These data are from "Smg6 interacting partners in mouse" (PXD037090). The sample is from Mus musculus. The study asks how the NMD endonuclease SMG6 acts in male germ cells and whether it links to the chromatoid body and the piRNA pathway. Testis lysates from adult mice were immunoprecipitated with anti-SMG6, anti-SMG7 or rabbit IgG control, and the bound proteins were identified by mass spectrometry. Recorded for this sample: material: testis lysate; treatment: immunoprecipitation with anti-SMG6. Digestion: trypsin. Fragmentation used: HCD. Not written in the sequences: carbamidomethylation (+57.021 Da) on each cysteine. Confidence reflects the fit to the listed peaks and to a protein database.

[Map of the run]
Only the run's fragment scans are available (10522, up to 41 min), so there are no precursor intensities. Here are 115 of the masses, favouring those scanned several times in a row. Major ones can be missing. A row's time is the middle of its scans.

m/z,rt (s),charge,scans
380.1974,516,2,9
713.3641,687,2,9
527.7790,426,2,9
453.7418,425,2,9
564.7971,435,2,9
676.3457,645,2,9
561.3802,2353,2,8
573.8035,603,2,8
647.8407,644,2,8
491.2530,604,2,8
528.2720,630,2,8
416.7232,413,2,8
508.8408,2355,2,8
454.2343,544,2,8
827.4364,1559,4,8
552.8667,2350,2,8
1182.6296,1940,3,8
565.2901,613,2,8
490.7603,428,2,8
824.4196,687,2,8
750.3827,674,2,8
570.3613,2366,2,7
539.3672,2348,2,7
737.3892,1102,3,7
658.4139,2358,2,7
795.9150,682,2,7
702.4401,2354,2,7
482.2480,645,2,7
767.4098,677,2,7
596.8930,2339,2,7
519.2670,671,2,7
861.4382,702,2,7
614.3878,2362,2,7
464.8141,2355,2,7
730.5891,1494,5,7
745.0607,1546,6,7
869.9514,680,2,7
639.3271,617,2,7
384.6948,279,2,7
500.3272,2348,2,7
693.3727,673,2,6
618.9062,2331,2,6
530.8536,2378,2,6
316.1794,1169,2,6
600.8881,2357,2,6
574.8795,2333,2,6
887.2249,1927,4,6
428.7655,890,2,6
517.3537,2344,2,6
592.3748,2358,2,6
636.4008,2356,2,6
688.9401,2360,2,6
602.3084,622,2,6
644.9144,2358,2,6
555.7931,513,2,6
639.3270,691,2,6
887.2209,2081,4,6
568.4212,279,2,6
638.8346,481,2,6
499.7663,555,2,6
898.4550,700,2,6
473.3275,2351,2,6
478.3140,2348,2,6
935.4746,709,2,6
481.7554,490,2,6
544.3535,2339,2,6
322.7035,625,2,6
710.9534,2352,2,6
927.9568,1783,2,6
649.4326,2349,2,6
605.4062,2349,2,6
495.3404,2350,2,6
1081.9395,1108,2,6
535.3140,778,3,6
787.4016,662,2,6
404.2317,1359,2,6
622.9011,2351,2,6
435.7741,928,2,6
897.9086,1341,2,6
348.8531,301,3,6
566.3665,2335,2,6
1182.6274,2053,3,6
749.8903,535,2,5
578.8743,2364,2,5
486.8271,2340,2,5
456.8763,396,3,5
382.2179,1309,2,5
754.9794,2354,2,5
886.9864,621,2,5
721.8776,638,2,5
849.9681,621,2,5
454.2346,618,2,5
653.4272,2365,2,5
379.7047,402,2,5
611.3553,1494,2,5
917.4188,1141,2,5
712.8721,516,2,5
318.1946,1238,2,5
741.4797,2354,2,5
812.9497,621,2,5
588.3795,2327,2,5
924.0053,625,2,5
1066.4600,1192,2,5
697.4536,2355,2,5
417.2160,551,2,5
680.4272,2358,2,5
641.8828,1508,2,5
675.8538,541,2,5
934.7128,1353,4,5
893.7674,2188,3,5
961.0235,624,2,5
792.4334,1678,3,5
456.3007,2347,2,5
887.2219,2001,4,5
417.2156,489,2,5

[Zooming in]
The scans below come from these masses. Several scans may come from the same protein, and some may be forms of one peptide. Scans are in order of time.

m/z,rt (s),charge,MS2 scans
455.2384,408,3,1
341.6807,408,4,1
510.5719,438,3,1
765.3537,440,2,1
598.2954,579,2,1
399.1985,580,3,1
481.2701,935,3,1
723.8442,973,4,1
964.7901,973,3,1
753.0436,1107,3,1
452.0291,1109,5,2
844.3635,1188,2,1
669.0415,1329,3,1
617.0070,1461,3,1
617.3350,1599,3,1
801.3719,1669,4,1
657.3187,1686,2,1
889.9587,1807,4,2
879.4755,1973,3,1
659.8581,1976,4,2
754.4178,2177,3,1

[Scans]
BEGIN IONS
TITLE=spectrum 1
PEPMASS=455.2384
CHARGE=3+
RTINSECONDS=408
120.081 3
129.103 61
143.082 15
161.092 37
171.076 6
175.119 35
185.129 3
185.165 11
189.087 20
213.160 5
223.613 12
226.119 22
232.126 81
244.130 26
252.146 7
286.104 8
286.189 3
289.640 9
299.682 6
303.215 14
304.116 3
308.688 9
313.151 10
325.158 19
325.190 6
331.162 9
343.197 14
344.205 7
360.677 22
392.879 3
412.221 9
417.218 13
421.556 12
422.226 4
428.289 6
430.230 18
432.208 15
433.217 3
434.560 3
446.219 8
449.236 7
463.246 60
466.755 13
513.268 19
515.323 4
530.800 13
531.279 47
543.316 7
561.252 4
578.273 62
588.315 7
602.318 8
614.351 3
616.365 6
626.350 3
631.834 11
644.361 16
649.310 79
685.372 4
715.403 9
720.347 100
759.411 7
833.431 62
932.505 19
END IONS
Interpretation: TSDKVIAADCKR (very high, 99%)
Fragment assignments: {"143.08": "internal AA", "161.09": "a2", "171.08": "b2-18", "175.12": "y1", "185.13": "internal IA", "185.17": "internal VI-28", "189.09": "b2", "213.16": "internal VI", "223.61": "y3-17(2+)", "232.13": "y3(2+)", "244.13": "internal DK", "286.10": "b3-18", "286.19": "y2-17", "289.64": "y4(2+)", "303.22": "y2", "304.12": "b3", "313.15": "internal SDK-18", "325.16": "y5(2+)", "331.16": "internal SDK", "343.20": "internal DKV", "360.68": "y6(2+)", "417.22": "y7(2+)", "421.56": "y11(3+)", "430.23": "internal SDKV", "432.21": "b4", "446.22": "y3-17", "449.24": "prec-18(3+)", "463.25": "y3", "466.76": "y8(2+)", "513.27": "b5-18", "530.80": "y9(2+)", "531.28": "b5", "561.25": "y4-17", "578.27": "y4", "588.32": "y10(2+)", "616.37": "a6", "626.35": "b6-18", "631.83": "y11(2+)", "644.36": "b6", "649.31": "y5", "715.40": "b7", "720.35": "y6", "833.43": "y7", "932.51": "y8"}

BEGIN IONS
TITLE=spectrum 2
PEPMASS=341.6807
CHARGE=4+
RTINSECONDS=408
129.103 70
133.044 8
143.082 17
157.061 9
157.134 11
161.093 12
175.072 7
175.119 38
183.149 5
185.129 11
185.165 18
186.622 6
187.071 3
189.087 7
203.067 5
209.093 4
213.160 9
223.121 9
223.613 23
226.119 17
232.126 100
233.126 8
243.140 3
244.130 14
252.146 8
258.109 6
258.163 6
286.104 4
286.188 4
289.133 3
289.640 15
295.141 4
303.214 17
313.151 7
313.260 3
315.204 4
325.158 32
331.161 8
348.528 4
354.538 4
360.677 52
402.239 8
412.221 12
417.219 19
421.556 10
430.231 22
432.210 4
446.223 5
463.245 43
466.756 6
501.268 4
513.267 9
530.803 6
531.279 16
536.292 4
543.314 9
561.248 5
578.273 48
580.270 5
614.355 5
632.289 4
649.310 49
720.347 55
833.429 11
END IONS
The same neutral mass as scan 1, in a different charge state and at about the same time. The peaks in common include that scan's y5(2+), y6, y6(2+), y7, y7(2+), y8(2+), y9(2+) and y11(3+).
Interpretation: TSDKVIAADCKR (very high, 99%)
Fragment assignments: {"133.04": "Imm-C(cam)", "143.08": "internal AA", "157.13": "internal IA-28", "161.09": "a2", "175.07": "internal SD-28", "175.12": "y1", "185.13": "internal IA", "185.17": "internal VI-28", "187.07": "internal AD", "189.09": "b2", "203.07": "internal SD", "213.16": "internal VI", "223.61": "y3-17(2+)", "232.13": "y3(2+)", "244.13": "internal DK", "258.11": "internal AAD", "286.10": "b3-18", "286.19": "y2-17", "289.13": "internal CK", "289.64": "y4(2+)", "303.21": "y2", "313.15": "internal SDK-18", "325.16": "y5(2+)", "331.16": "internal SDK", "360.68": "y6(2+)", "417.22": "y7(2+)", "421.56": "y11(3+)", "430.23": "internal SDKV", "432.21": "b4", "446.22": "y3-17", "463.25": "y3", "466.76": "y8(2+)", "513.27": "b5-18", "530.80": "y9(2+)", "531.28": "b5", "561.25": "y4-17", "578.27": "y4", "632.29": "y5-17", "649.31": "y5", "720.35": "y6", "833.43": "y7"}

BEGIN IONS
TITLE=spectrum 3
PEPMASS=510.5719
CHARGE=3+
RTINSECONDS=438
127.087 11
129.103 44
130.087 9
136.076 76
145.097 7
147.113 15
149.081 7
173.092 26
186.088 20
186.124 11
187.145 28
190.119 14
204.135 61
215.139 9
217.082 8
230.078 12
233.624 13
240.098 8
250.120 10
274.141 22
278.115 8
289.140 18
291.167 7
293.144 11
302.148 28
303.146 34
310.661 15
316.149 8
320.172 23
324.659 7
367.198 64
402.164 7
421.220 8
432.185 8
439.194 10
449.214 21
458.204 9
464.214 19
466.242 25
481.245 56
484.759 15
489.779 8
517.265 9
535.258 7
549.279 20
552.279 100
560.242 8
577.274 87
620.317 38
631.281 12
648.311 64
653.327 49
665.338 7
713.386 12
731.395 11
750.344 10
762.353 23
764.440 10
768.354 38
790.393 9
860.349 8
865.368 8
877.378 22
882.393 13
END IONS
Interpretation: YREQANDTANYGK (very high, 99%)
Fragment assignments: {"129.10": "y1-18", "130.09": "y1-17", "136.08": "Imm-Y", "145.10": "internal TA-28", "147.11": "y1", "173.09": "internal TA", "186.09": "internal AN", "186.12": "y2-18", "204.14": "y2", "217.08": "internal DT", "230.08": "internal ND", "250.12": "internal NY-28", "278.12": "internal NY", "289.14": "b4(2+)", "303.15": "b2-17", "316.15": "b5-17(2+)", "320.17": "b2", "324.66": "b5(2+)", "367.20": "y3", "402.16": "internal ANDT", "421.22": "a3", "432.19": "b3-17", "439.19": "b7(2+)", "449.21": "b3", "464.21": "y4-17", "481.25": "y4", "549.28": "a4", "552.28": "y5", "560.24": "b4-17", "577.27": "b4", "620.32": "a5", "631.28": "b5-17", "648.31": "b5", "653.33": "y6", "750.34": "y7-18", "762.35": "b6", "768.35": "y7", "860.35": "b7-17", "865.37": "y8-17", "877.38": "b7", "882.39": "y8"}

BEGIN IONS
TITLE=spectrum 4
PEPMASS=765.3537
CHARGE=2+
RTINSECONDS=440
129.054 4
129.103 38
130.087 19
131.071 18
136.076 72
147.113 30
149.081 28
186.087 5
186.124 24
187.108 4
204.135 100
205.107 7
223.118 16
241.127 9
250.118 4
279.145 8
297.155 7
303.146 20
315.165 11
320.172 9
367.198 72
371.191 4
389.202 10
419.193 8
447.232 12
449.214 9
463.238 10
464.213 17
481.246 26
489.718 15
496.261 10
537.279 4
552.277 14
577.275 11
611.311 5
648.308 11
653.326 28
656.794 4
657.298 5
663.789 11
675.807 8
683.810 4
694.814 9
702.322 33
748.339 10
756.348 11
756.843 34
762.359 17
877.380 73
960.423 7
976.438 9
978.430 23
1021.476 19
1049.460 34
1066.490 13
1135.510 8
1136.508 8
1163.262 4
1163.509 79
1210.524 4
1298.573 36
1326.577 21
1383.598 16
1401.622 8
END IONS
Same neutral mass as scan 3, in a different charge state and at about the same time. The peaks in common include scan 3's b6, b7, y1, y2, y3, y4, y5 and y6.
Interpretation: YREQANDTANYGK (very high, 99%)
Fragment assignments: {"129.10": "y1-18", "130.09": "y1-17", "136.08": "Imm-Y", "147.11": "y1", "186.09": "internal AN", "186.12": "y2-18", "187.11": "y2-17", "204.14": "y2", "303.15": "b2-17", "320.17": "b2", "367.20": "y3", "449.21": "b3", "464.21": "y4-17", "481.25": "y4", "489.72": "b8(2+)", "552.28": "y5", "577.28": "b4", "648.31": "b5", "653.33": "y6", "663.79": "b11(2+)", "756.35": "prec-18(2+)", "756.84": "prec-17(2+)", "762.36": "b6", "877.38": "b7", "960.42": "b8-18", "978.43": "b8", "1021.48": "a9", "1049.46": "b9", "1135.51": "a10", "1136.51": "a10 13C", "1163.51": "b10", "1210.52": "y11", "1298.57": "a11", "1326.58": "b11", "1383.60": "b12"}

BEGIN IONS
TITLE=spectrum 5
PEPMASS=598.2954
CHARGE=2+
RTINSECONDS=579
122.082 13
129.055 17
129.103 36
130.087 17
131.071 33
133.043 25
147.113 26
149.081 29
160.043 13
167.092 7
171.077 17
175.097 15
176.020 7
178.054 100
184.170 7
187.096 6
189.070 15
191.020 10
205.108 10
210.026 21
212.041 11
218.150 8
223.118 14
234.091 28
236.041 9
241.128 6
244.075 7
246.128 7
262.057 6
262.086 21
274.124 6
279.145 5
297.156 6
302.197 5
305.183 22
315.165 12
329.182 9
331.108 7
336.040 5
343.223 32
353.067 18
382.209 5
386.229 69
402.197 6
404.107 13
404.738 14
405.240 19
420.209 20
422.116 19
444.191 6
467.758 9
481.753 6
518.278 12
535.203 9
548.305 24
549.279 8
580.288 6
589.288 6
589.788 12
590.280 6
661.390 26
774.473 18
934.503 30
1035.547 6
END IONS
Interpretation: CTCLLKDSAK (very high, 99%)
Fragment assignments: {"129.10": "y1-18", "130.09": "y1-17", "133.04": "a1", "147.11": "y1", "218.15": "y2", "234.09": "a2", "244.08": "b2-18", "262.09": "b2", "305.18": "y3", "402.20": "y4-18", "404.11": "b3-18", "420.21": "y4", "422.12": "b3", "467.76": "y8(2+)", "518.28": "y9(2+)", "535.20": "b4", "548.31": "y5", "589.29": "prec-18(2+)", "589.79": "prec-17(2+)", "661.39": "y6", "774.47": "y7", "934.50": "y8", "1035.55": "y9"}

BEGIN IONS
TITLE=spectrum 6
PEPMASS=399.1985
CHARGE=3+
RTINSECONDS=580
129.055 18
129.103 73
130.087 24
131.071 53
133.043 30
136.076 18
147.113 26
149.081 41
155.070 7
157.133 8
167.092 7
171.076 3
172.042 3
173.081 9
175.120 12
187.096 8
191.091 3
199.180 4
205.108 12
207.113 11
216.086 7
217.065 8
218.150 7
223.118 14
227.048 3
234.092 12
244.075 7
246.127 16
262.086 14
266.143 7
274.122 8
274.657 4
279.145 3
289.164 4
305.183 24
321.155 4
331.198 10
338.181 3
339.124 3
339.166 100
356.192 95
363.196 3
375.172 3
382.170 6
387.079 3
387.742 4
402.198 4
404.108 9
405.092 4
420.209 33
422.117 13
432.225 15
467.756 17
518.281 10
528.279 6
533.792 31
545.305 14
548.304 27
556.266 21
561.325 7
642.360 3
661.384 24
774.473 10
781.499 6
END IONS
The same neutral mass as scan 5, at another charge and at about the same time. Recurring here: scan 5's y2, y3, y4, y5, y6, y7, y8(2+) and y9(2+).
Interpretation: CTCLLKDSAK (very high, 99%)
Fragment assignments: {"129.10": "y1-18", "130.09": "y1-17", "133.04": "a1", "147.11": "y1", "218.15": "y2", "234.09": "a2", "244.08": "b2-18", "262.09": "b2", "266.14": "y5-17(2+)", "274.66": "y5(2+)", "305.18": "y3", "331.20": "y6(2+)", "375.17": "internal TCL", "387.74": "y7(2+)", "402.20": "y4-18", "404.11": "b3-18", "420.21": "y4", "422.12": "b3", "467.76": "y8(2+)", "518.28": "y9(2+)", "548.30": "y5", "661.38": "y6", "774.47": "y7"}

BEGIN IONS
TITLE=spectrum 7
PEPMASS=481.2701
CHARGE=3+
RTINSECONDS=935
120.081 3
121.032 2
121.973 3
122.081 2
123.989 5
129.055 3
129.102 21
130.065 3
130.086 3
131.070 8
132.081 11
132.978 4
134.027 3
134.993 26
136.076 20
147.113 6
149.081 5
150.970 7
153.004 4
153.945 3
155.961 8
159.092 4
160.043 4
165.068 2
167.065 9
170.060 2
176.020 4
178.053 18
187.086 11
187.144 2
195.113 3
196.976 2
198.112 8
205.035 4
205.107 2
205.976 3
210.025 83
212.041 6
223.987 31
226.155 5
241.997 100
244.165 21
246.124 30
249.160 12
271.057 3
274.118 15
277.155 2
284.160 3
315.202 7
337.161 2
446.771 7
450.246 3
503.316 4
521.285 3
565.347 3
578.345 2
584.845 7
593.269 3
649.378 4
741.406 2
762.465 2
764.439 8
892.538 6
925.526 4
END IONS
Interpretation: SWYLKAQHIAPK (very high, 99%)
Fragment assignments: {"129.10": "y1-18", "130.09": "y1-17", "136.08": "Imm-Y", "147.11": "y1", "159.09": "Imm-W", "226.16": "y2-18", "244.17": "y2", "246.12": "a2", "274.12": "b2", "315.20": "y3", "337.16": "internal AQH", "446.77": "y8(2+)", "450.25": "internal AQHI", "503.32": "y9(2+)", "565.35": "y5", "584.85": "y10(2+)", "764.44": "y7", "892.54": "y8"}

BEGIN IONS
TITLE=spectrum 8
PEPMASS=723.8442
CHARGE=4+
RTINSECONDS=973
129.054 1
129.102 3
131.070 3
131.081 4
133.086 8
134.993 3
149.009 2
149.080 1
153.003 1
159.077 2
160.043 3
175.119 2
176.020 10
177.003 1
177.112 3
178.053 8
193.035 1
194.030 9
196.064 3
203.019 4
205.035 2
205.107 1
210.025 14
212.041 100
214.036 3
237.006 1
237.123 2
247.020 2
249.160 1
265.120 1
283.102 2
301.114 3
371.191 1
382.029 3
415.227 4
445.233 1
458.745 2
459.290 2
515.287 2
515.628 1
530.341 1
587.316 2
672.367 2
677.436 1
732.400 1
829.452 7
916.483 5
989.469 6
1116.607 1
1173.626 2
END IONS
Interpretation: SAQGTESGKDSEQEN[Deamidated]GLGSLSPSDLNKR (low, 50%); or SAQGTESGKDSEQENGLGSLSPSDLNKR selected as M+1 (very low, 35%)
Fragment assignments, taking the likeliest candidate: {"131.08": "a2", "159.08": "b2", "175.12": "y1", "415.23": "y7(2+)", "458.75": "y8(2+)", "515.29": "y9(2+)", "530.34": "y4", "587.32": "y11(2+)", "672.37": "y13(2+)", "732.40": "y6", "829.45": "y7", "916.48": "y8", "1116.61": "y10", "1173.63": "y11"}

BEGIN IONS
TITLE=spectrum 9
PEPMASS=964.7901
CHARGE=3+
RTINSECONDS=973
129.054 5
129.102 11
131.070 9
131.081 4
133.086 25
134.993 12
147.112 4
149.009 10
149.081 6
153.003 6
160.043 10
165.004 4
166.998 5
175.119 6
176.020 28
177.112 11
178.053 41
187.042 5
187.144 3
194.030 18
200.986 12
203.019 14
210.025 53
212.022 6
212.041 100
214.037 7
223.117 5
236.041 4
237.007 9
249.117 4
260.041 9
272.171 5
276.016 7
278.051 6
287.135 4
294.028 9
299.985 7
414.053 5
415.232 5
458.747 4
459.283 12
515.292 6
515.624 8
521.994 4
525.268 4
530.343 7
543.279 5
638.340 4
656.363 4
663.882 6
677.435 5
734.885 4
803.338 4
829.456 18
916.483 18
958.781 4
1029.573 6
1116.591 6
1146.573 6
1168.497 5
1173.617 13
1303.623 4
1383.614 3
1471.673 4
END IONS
Interpretation: SAQGTESGKDSEQENGLGSLSPSDLNKR selected as M+1 (low, 55%); or SAQGTESGKDSEQEN[Deamidated]GLGSLSPSDLNKR (very low, 30%)
Fragment assignments, taking the likeliest candidate: {"131.08": "a2", "175.12": "y1", "287.14": "b3", "415.23": "y7(2+)", "458.75": "y8(2+)", "515.29": "y9(2+)", "530.34": "y4", "803.34": "b16(2+)", "829.46": "y7", "916.48": "y8", "958.78": "prec-17(3+)", "1029.57": "y9", "1116.59": "y10", "1173.62": "y11"}

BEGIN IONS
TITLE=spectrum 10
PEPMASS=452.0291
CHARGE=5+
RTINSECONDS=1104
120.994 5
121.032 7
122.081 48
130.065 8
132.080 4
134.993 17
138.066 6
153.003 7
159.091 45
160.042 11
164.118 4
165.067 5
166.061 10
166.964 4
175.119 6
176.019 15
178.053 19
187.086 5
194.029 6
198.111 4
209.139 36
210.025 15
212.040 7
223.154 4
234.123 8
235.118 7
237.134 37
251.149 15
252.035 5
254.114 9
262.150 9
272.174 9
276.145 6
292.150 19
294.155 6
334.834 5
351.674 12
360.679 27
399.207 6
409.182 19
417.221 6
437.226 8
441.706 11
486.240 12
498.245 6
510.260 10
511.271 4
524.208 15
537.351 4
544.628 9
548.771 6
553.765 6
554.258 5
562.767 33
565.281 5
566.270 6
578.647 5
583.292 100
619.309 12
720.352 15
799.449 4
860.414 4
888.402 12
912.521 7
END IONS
Interpretation: HVGDDTTRLEIWIHPSHSR (very high, 99%)
Fragment assignments: {"159.09": "Imm-W", "175.12": "y1", "209.14": "a2", "223.15": "internal IH-28", "235.12": "internal HP", "237.13": "b2", "251.15": "internal IH", "262.15": "y2", "276.15": "b3-18", "292.15": "y5(2+)", "294.16": "b3", "351.67": "y6-18(2+)", "360.68": "y6(2+)", "399.21": "y3", "409.18": "b4", "417.22": "y7(2+)", "437.23": "internal WIH", "441.71": "b8(2+)", "486.24": "y4", "498.25": "b9(2+)", "510.26": "y8(2+)", "524.21": "b5", "544.63": "y13(3+)", "553.77": "b10-18(2+)", "554.26": "b10-17(2+)", "562.77": "b10(2+)", "565.28": "y5-18", "566.27": "y5-17", "583.29": "y5", "619.31": "b11(2+)", "720.35": "y6"}

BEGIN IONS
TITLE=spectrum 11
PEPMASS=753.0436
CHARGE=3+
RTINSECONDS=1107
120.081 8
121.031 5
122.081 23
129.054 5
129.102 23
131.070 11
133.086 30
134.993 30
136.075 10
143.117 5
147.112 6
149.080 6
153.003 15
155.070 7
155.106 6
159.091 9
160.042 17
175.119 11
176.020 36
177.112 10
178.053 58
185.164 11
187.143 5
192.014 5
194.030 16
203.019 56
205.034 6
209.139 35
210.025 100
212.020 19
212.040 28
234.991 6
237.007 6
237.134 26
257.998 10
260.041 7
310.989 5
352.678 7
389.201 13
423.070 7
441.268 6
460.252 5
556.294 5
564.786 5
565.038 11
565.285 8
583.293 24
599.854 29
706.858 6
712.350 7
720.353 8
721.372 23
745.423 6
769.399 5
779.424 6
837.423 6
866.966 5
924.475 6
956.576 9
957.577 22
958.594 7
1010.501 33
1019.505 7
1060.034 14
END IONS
Interpretation: HVGDDTTRLEIWIHPSHSR selected as M+1 (very high, 99%)
Fragment assignments: {"159.09": "Imm-W", "175.12": "y1", "209.14": "a2", "237.13": "b2", "565.29": "y5-18", "583.29": "y5", "712.35": "b12(2+)", "720.35": "y6", "837.42": "b14(2+)", "866.97": "y14(2+)", "924.48": "y15(2+)", "1010.50": "y17(2+)", "1019.51": "y8", "1060.03": "y18(2+)"}

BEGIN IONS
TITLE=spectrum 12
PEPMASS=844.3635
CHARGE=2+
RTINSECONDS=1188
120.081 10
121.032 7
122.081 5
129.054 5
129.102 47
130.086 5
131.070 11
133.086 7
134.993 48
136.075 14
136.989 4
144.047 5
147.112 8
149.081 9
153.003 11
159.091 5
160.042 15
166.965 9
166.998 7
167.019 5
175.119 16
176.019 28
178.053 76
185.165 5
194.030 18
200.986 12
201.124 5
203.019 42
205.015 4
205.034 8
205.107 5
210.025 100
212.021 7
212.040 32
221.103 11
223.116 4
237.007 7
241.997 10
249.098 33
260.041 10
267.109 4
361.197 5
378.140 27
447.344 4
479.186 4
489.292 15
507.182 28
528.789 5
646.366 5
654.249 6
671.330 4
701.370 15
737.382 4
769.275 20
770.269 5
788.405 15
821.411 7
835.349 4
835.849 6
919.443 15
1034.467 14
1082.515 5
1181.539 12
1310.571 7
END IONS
Interpretation: [Gln->pyro-Glu]-QHEEFDMSPDKWR (very high, 99%)
Fragment assignments: {"120.08": "Imm-F", "159.09": "Imm-W", "175.12": "y1", "221.10": "a2", "249.10": "b2", "361.20": "y2", "378.14": "b3", "479.19": "a4", "489.29": "y3", "507.18": "b4", "654.25": "b5", "701.37": "y5", "769.28": "b6", "788.41": "y6", "835.35": "prec-18(2+)", "835.85": "prec-17(2+)", "919.44": "y7", "1034.47": "y8", "1181.54": "y9", "1310.57": "y10"}

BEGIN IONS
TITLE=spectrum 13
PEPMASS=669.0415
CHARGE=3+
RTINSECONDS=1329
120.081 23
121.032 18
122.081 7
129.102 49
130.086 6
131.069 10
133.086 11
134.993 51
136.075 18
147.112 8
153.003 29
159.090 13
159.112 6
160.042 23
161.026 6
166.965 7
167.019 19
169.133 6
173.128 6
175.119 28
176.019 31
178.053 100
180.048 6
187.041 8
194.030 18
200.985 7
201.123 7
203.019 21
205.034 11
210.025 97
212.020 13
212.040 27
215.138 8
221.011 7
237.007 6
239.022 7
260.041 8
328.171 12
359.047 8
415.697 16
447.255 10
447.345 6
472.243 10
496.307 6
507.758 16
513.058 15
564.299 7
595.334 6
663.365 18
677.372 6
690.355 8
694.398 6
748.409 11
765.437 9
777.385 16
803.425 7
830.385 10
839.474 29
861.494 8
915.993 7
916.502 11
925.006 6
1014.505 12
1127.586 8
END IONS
Interpretation: NGRPYNQLALLAVYTRR (very high, 99%)
Fragment assignments: {"136.08": "Imm-Y", "175.12": "y1", "328.17": "b3", "415.70": "b7(2+)", "472.24": "b8(2+)", "496.31": "y8(2+)", "507.76": "b9(2+)", "564.30": "b10(2+)", "595.33": "y4", "663.37": "prec-17(3+)", "677.37": "y5-17", "694.40": "y5", "748.41": "y6-17", "765.44": "y6", "830.39": "b7", "839.47": "y14(2+)", "861.49": "y7-17", "915.99": "b16(2+)", "916.50": "b16(2+) 13C", "1014.51": "b9", "1127.59": "b10"}

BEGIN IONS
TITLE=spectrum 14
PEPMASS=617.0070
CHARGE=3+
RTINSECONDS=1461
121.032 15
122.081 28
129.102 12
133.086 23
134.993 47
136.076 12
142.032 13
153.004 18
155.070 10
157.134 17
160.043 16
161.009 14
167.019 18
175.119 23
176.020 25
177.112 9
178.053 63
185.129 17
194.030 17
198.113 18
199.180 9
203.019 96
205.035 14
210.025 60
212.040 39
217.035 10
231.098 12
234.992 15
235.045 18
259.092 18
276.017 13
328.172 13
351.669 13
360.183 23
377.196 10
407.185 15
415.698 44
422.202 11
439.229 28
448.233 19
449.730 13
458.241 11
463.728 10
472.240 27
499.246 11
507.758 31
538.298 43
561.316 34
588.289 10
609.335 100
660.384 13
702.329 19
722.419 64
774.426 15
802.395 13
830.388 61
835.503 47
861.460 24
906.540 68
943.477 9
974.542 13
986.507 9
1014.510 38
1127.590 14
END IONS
Compared with scan 13, the neutral mass is about 156.10 Da lighter. Recurring here: that scan's b3, b7, b7(2+), b8(2+), b9, b9(2+), b10 and y1. Moved by the same mass: scan 13's y4 to 439.23 (y3 here), y5 to 538.30 (y4 here), y6 to 609.34 (y5 here).
Interpretation: NGRPYNQLALLAVYTR (very high, 99%)
Fragment assignments: {"136.08": "Imm-Y", "157.13": "internal LA-28", "175.12": "y1", "185.13": "internal LA", "328.17": "b3", "351.67": "b6(2+)", "407.19": "b7-17(2+)", "415.70": "b7(2+)", "422.20": "y3-17", "439.23": "y3", "463.73": "b8-17(2+)", "472.24": "b8(2+)", "499.25": "b9-17(2+)", "507.76": "b9(2+)", "538.30": "y4", "588.29": "b5", "609.34": "y5", "702.33": "b6", "722.42": "y6", "802.40": "a7", "830.39": "b7", "835.50": "y7", "906.54": "y8", "943.48": "b8", "1014.51": "b9", "1127.59": "b10"}

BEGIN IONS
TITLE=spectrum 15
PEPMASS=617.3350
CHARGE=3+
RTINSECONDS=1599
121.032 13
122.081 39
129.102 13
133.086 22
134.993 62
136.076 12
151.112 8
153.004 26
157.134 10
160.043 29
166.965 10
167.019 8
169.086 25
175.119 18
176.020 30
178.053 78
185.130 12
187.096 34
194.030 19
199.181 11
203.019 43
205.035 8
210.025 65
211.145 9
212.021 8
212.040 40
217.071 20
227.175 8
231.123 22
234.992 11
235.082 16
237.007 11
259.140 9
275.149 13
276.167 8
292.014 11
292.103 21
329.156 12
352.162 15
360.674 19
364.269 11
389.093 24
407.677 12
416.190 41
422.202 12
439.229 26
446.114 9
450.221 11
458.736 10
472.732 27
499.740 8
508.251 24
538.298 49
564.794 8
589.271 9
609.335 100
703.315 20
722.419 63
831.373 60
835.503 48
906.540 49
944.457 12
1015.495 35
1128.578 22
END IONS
Against scan 14, the neutral mass is about 0.98 Da heavier. The peaks in common include that scan's y1, y3, y4, y5, y6, y7 and y8. Moved by the same mass, divided by the ion's charge: that scan's b3 to 329.16, b5 to 589.27, b6 to 703.32, b6(2+) to 352.16, b7 to 831.37.
Interpretation: N[Deamidated]GRPYNQLALLAVYTR (high, 95%)
Fragment assignments: {"136.08": "Imm-Y", "157.13": "internal LA-28", "175.12": "y1", "185.13": "internal LA", "199.18": "internal LL-28", "227.18": "internal LL", "259.14": "y2-17", "276.17": "y2", "329.16": "b3", "352.16": "b6(2+)", "407.68": "b7-17(2+)", "416.19": "b7(2+)", "422.20": "y3-17", "439.23": "y3", "472.73": "b8(2+)", "499.74": "b9-17(2+)", "508.25": "b9(2+)", "538.30": "y4", "564.79": "b10(2+)", "589.27": "b5", "609.34": "y5", "703.32": "b6", "722.42": "y6", "831.37": "b7", "835.50": "y7", "906.54": "y8", "944.46": "b8", "1015.50": "b9", "1128.58": "b10"}

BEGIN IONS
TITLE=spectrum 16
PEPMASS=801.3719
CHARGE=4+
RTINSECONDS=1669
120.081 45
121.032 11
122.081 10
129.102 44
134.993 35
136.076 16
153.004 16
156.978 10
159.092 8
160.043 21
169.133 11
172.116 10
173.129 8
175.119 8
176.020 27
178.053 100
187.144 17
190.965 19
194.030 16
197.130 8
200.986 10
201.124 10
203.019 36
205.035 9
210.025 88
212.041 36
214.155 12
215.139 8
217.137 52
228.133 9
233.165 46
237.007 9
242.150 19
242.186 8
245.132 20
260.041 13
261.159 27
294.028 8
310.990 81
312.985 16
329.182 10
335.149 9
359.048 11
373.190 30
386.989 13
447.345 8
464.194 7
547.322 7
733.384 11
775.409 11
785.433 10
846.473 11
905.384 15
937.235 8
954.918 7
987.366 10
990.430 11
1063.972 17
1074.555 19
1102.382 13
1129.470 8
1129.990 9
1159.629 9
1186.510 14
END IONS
Interpretation: MLQLMTINMFAVHNSQLKDCFSEECR (high, 90%)
Fragment assignments: {"120.08": "Imm-F", "175.12": "y1", "217.14": "a2", "245.13": "b2", "329.18": "internal TIN", "335.15": "y2", "373.19": "b3", "464.19": "y3", "905.38": "y14(2+)", "954.92": "y15(2+)", "987.37": "y7", "990.43": "y16(2+)", "1063.97": "y17(2+)", "1102.38": "y8", "1186.51": "y19(2+)"}

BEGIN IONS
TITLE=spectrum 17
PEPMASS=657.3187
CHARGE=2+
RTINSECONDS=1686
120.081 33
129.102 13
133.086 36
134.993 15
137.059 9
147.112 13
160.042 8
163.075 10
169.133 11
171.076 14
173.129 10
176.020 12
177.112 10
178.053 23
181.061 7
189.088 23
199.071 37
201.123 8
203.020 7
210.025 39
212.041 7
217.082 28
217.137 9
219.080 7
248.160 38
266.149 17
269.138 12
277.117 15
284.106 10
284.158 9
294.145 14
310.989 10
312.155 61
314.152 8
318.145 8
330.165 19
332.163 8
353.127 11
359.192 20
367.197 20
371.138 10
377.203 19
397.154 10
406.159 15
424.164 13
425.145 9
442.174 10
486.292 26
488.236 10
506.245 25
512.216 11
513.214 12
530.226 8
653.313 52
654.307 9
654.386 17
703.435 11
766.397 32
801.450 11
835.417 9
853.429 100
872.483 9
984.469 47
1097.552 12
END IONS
Interpretation: ESLMSLFEETK (very high, 99%)
Fragment assignments: {"120.08": "Imm-F", "129.10": "y1-18", "147.11": "y1", "173.13": "internal SL-28", "189.09": "a2", "199.07": "b2-18", "201.12": "internal SL", "217.08": "b2", "219.08": "internal MS", "248.16": "y2", "277.12": "internal FE", "312.16": "b3-18", "314.15": "internal SLM-18", "330.17": "b3", "332.16": "internal SLM", "359.19": "y3-18", "377.20": "y3", "406.16": "internal FEE", "488.24": "y4-18", "506.25": "y4", "530.23": "b5-18", "653.31": "y5", "766.40": "y6", "835.42": "y7-18", "853.43": "y7", "984.47": "y8", "1097.55": "y9"}

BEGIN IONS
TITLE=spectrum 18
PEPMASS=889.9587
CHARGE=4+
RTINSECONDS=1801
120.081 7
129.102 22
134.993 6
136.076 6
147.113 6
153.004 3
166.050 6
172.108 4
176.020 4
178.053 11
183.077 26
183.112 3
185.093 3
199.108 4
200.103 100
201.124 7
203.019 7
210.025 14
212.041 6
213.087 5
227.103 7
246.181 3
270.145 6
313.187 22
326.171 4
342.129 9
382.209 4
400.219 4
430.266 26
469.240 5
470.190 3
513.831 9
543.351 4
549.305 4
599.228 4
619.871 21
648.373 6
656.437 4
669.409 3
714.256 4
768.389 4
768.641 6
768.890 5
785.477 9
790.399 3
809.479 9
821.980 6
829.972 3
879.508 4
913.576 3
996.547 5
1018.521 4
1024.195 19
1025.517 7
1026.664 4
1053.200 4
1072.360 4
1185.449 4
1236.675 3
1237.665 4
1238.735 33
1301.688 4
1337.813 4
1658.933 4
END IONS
Interpretation: AQLSSPEDQEDQDDIKVSSFVPDLKELLPSVK (very high, 99%)
Fragment assignments: {"120.08": "Imm-F", "129.10": "y1-18", "147.11": "y1", "172.11": "a2", "183.08": "b2-17", "183.11": "internal LS-18", "185.09": "internal SP", "199.11": "internal PE-28", "200.10": "b2", "201.12": "internal LS", "213.09": "internal PD", "227.10": "internal PE", "246.18": "y2", "313.19": "b3", "326.17": "internal PDL", "342.13": "internal PED", "382.21": "b4-18", "400.22": "b4", "430.27": "y4", "469.24": "b5-18", "470.19": "internal PEDQ", "513.83": "y9(2+)", "543.35": "y5", "599.23": "internal PEDQE", "619.87": "y11(2+)", "656.44": "y6", "669.41": "y12(2+)", "714.26": "internal PEDQED", "785.48": "y7", "829.97": "y15(2+)", "879.51": "y16(2+)", "913.58": "y8", "1024.20": "y27(3+)", "1026.66": "y9", "1053.20": "y28(3+)", "1236.68": "y22(2+)", "1238.74": "y11", "1337.81": "y12", "1658.93": "y15"}

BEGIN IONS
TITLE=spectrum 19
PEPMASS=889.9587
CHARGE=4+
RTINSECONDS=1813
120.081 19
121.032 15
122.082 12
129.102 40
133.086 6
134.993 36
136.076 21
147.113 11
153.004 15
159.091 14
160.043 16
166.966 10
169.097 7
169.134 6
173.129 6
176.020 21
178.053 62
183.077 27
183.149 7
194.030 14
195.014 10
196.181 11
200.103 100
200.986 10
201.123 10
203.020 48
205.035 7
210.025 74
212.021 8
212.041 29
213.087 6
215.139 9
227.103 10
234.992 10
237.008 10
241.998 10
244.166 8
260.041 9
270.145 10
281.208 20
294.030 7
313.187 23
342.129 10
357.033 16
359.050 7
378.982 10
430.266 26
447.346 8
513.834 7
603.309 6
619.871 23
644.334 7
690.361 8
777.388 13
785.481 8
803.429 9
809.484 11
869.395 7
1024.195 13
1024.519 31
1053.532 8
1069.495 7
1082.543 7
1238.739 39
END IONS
The same precursor as scan 18 and at about the same time. Recurring here: scan 18's b3, y1, y4, y7, y9(2+), y11, y11(2+) and y27(3+).
Interpretation: AQLSSPEDQEDQDDIKVSSFVPDLKELLPSVK (high, 90%)
Fragment assignments: {"120.08": "Imm-F", "129.10": "y1-18", "147.11": "y1", "183.08": "b2-17", "200.10": "b2", "313.19": "b3", "342.13": "internal PED", "430.27": "y4", "513.83": "y9(2+)", "619.87": "y11(2+)", "785.48": "y7", "1024.20": "y27(3+)", "1238.74": "y11"}

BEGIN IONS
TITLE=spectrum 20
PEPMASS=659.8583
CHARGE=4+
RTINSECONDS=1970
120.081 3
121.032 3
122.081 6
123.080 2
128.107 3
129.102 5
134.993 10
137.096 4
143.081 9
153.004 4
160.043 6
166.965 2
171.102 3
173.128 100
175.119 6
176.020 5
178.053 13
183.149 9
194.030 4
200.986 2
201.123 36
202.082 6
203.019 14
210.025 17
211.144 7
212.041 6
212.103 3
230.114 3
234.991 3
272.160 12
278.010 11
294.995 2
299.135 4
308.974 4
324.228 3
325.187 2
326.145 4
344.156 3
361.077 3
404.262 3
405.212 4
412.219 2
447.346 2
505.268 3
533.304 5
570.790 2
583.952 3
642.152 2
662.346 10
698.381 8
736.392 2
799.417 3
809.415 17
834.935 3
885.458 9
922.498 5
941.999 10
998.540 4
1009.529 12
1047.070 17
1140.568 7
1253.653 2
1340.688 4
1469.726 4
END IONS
Interpretation: SLAASNPILTAKESLMSLFEETKR (very high, 99%)
Fragment assignments: {"120.08": "Imm-F", "143.08": "internal AA", "173.13": "a2", "175.12": "y1", "183.15": "internal PI-28", "201.12": "b2", "202.08": "internal SN", "211.14": "internal PI", "212.10": "internal NP", "230.11": "internal AAS", "272.16": "b3", "299.14": "internal SNP", "324.23": "internal PIL", "325.19": "b4-18", "344.16": "internal AASN", "404.26": "y3", "405.21": "y6(2+)", "412.22": "b5-18", "505.27": "y8(2+)", "533.30": "y4", "570.79": "y9(2+)", "662.35": "y5", "698.38": "y18(3+)", "736.39": "y19(3+)", "799.42": "y13(2+)", "809.42": "y6", "834.94": "y14(2+)", "885.46": "y15(2+)", "922.50": "y7", "942.00": "y16(2+)", "998.54": "y17(2+)", "1009.53": "y8", "1047.07": "y18(2+)", "1140.57": "y9", "1253.65": "y10", "1340.69": "y11", "1469.73": "y12"}

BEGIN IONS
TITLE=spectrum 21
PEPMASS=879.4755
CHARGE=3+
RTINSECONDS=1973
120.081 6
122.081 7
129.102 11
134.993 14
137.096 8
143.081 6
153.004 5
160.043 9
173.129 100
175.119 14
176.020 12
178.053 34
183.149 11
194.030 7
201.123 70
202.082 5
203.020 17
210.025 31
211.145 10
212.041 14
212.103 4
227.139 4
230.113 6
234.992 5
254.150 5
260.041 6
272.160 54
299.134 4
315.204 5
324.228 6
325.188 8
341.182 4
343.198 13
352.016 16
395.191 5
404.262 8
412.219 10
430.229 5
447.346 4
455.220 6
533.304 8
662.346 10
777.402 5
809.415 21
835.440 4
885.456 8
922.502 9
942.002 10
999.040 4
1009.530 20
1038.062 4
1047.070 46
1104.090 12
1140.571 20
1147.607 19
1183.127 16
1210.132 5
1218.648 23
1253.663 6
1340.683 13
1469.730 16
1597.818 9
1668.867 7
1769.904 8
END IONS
The same neutral mass as scan 20, at another charge and at about the same time. The peaks in common include that scan's y8, y9, y10, y11, y12, y15(2+), y16(2+) and y18(2+).
Interpretation: SLAASNPILTAKESLMSLFEETKR (very high, 99%)
Fragment assignments: {"120.08": "Imm-F", "143.08": "internal AA", "173.13": "a2", "175.12": "y1", "183.15": "internal PI-28", "201.12": "b2", "202.08": "internal SN", "211.15": "internal PI", "212.10": "internal NP", "230.11": "internal AAS", "254.15": "b3-18", "272.16": "b3", "299.13": "internal SNP", "315.20": "a4", "324.23": "internal PIL", "325.19": "b4-18", "343.20": "b4", "404.26": "y3", "412.22": "b5-18", "430.23": "b5", "533.30": "y4", "662.35": "y5", "809.42": "y6", "885.46": "y15(2+)", "922.50": "y7", "942.00": "y16(2+)", "1009.53": "y8", "1038.06": "y18-18(2+)", "1047.07": "y18(2+)", "1104.09": "y19(2+)", "1140.57": "y9", "1147.61": "y20(2+)", "1183.13": "y21(2+)", "1210.13": "y22-17(2+)", "1218.65": "y22(2+)", "1253.66": "y10", "1340.68": "y11", "1469.73": "y12", "1597.82": "y13", "1668.87": "y14", "1769.90": "y15"}

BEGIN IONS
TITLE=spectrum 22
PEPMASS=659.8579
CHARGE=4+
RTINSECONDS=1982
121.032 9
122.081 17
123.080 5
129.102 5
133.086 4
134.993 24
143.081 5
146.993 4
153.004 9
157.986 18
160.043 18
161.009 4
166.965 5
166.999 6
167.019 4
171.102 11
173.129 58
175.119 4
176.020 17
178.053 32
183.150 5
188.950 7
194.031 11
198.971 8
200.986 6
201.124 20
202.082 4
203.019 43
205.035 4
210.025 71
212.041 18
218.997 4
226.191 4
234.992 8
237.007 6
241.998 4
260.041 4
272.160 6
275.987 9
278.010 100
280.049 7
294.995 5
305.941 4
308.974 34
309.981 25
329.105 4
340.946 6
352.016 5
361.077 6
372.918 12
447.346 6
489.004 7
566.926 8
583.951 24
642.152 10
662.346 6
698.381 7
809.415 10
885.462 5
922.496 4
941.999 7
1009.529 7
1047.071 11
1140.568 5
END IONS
The same precursor as scan 20 and at about the same time. Shared peaks include that scan's y6, y7, y8, y9, y15(2+), y16(2+), y18(2+) and y18(3+).
Interpretation: SLAASNPILTAKESLMSLFEETKR (high, 90%)
Fragment assignments: {"173.13": "a2", "175.12": "y1", "201.12": "b2", "272.16": "b3", "662.35": "y5", "698.38": "y18(3+)", "809.42": "y6", "885.46": "y15(2+)", "922.50": "y7", "942.00": "y16(2+)", "1009.53": "y8", "1047.07": "y18(2+)", "1140.57": "y9"}

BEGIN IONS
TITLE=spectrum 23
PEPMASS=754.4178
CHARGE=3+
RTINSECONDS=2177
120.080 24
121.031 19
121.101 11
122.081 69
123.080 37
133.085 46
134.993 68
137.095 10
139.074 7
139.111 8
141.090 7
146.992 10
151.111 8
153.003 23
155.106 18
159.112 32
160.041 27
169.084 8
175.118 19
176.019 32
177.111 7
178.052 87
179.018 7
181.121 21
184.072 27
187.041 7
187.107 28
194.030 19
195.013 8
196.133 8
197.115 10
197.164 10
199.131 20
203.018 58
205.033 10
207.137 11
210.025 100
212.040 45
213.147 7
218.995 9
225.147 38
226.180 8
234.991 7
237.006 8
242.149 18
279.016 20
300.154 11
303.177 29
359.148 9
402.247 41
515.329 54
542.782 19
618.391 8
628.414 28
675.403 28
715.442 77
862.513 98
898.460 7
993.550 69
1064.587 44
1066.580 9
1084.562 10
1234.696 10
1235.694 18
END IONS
Interpretation: SVIQEQAASLGLAMFSLLVQR (very high, 99%)
Fragment assignments: {"120.08": "Imm-F", "159.11": "a2", "175.12": "y1", "187.11": "b2", "242.15": "internal GLA", "303.18": "y2", "402.25": "y3", "515.33": "y4", "628.41": "y5", "715.44": "y6", "862.51": "y7", "993.55": "y8", "1064.59": "y9", "1084.56": "b11", "1234.70": "y11"}

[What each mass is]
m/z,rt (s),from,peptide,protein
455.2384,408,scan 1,TSDKVIAADCKR,Smg6
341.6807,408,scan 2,TSDKVIAADCKR,Smg6
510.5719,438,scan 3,YREQANDTANYGK,Smg6
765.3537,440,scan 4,YREQANDTANYGK,Smg6
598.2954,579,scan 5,CTCLLKDSAK,Smg6
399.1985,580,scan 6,CTCLLKDSAK,Smg6
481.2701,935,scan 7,SWYLKAQHIAPK,Smg6
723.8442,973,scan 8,SAQGTESGKDSEQEN[Deamidated]GLGSLSPSDLNKR (uncertain),Smg6
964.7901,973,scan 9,SAQGTESGKDSEQENGLGSLSPSDLNKR selected as M+1 (uncertain),Smg6
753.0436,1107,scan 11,HVGDDTTRLEIWIHPSHSR selected as M+1,Smg6
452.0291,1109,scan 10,HVGDDTTRLEIWIHPSHSR,Smg6
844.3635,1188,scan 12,[Gln->pyro-Glu]-QHEEFDMSPDKWR,Smg6
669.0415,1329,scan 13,NGRPYNQLALLAVYTRR,Smg6
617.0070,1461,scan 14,NGRPYNQLALLAVYTR,Smg6
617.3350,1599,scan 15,N[Deamidated]GRPYNQLALLAVYTR,Smg6
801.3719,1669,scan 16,MLQLMTINMFAVHNSQLKDCFSEECR,Smg6
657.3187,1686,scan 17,ESLMSLFEETK,Smg6
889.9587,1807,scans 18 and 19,AQLSSPEDQEDQDDIKVSSFVPDLKELLPSVK,Smg6
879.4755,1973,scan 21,SLAASNPILTAKESLMSLFEETKR,Smg6
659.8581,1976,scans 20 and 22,SLAASNPILTAKESLMSLFEETKR,Smg6
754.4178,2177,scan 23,SVIQEQAASLGLAMFSLLVQR,Smg6

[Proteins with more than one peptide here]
- Scans 1, 2, 3, 4, 5, 6, 7, 8, 9, 10, 11, 12, 13, 14, 15, 16, 17, 18, 19, 20, 21, 22 and 23: 14 peptides of Telomerase-binding protein EST1A (Smg6, P61406). These scans cover residues 737-749, 752-780, 791-814, 823-835, 844-890, 938-1026 and 1115-1126 of its 1418 residues.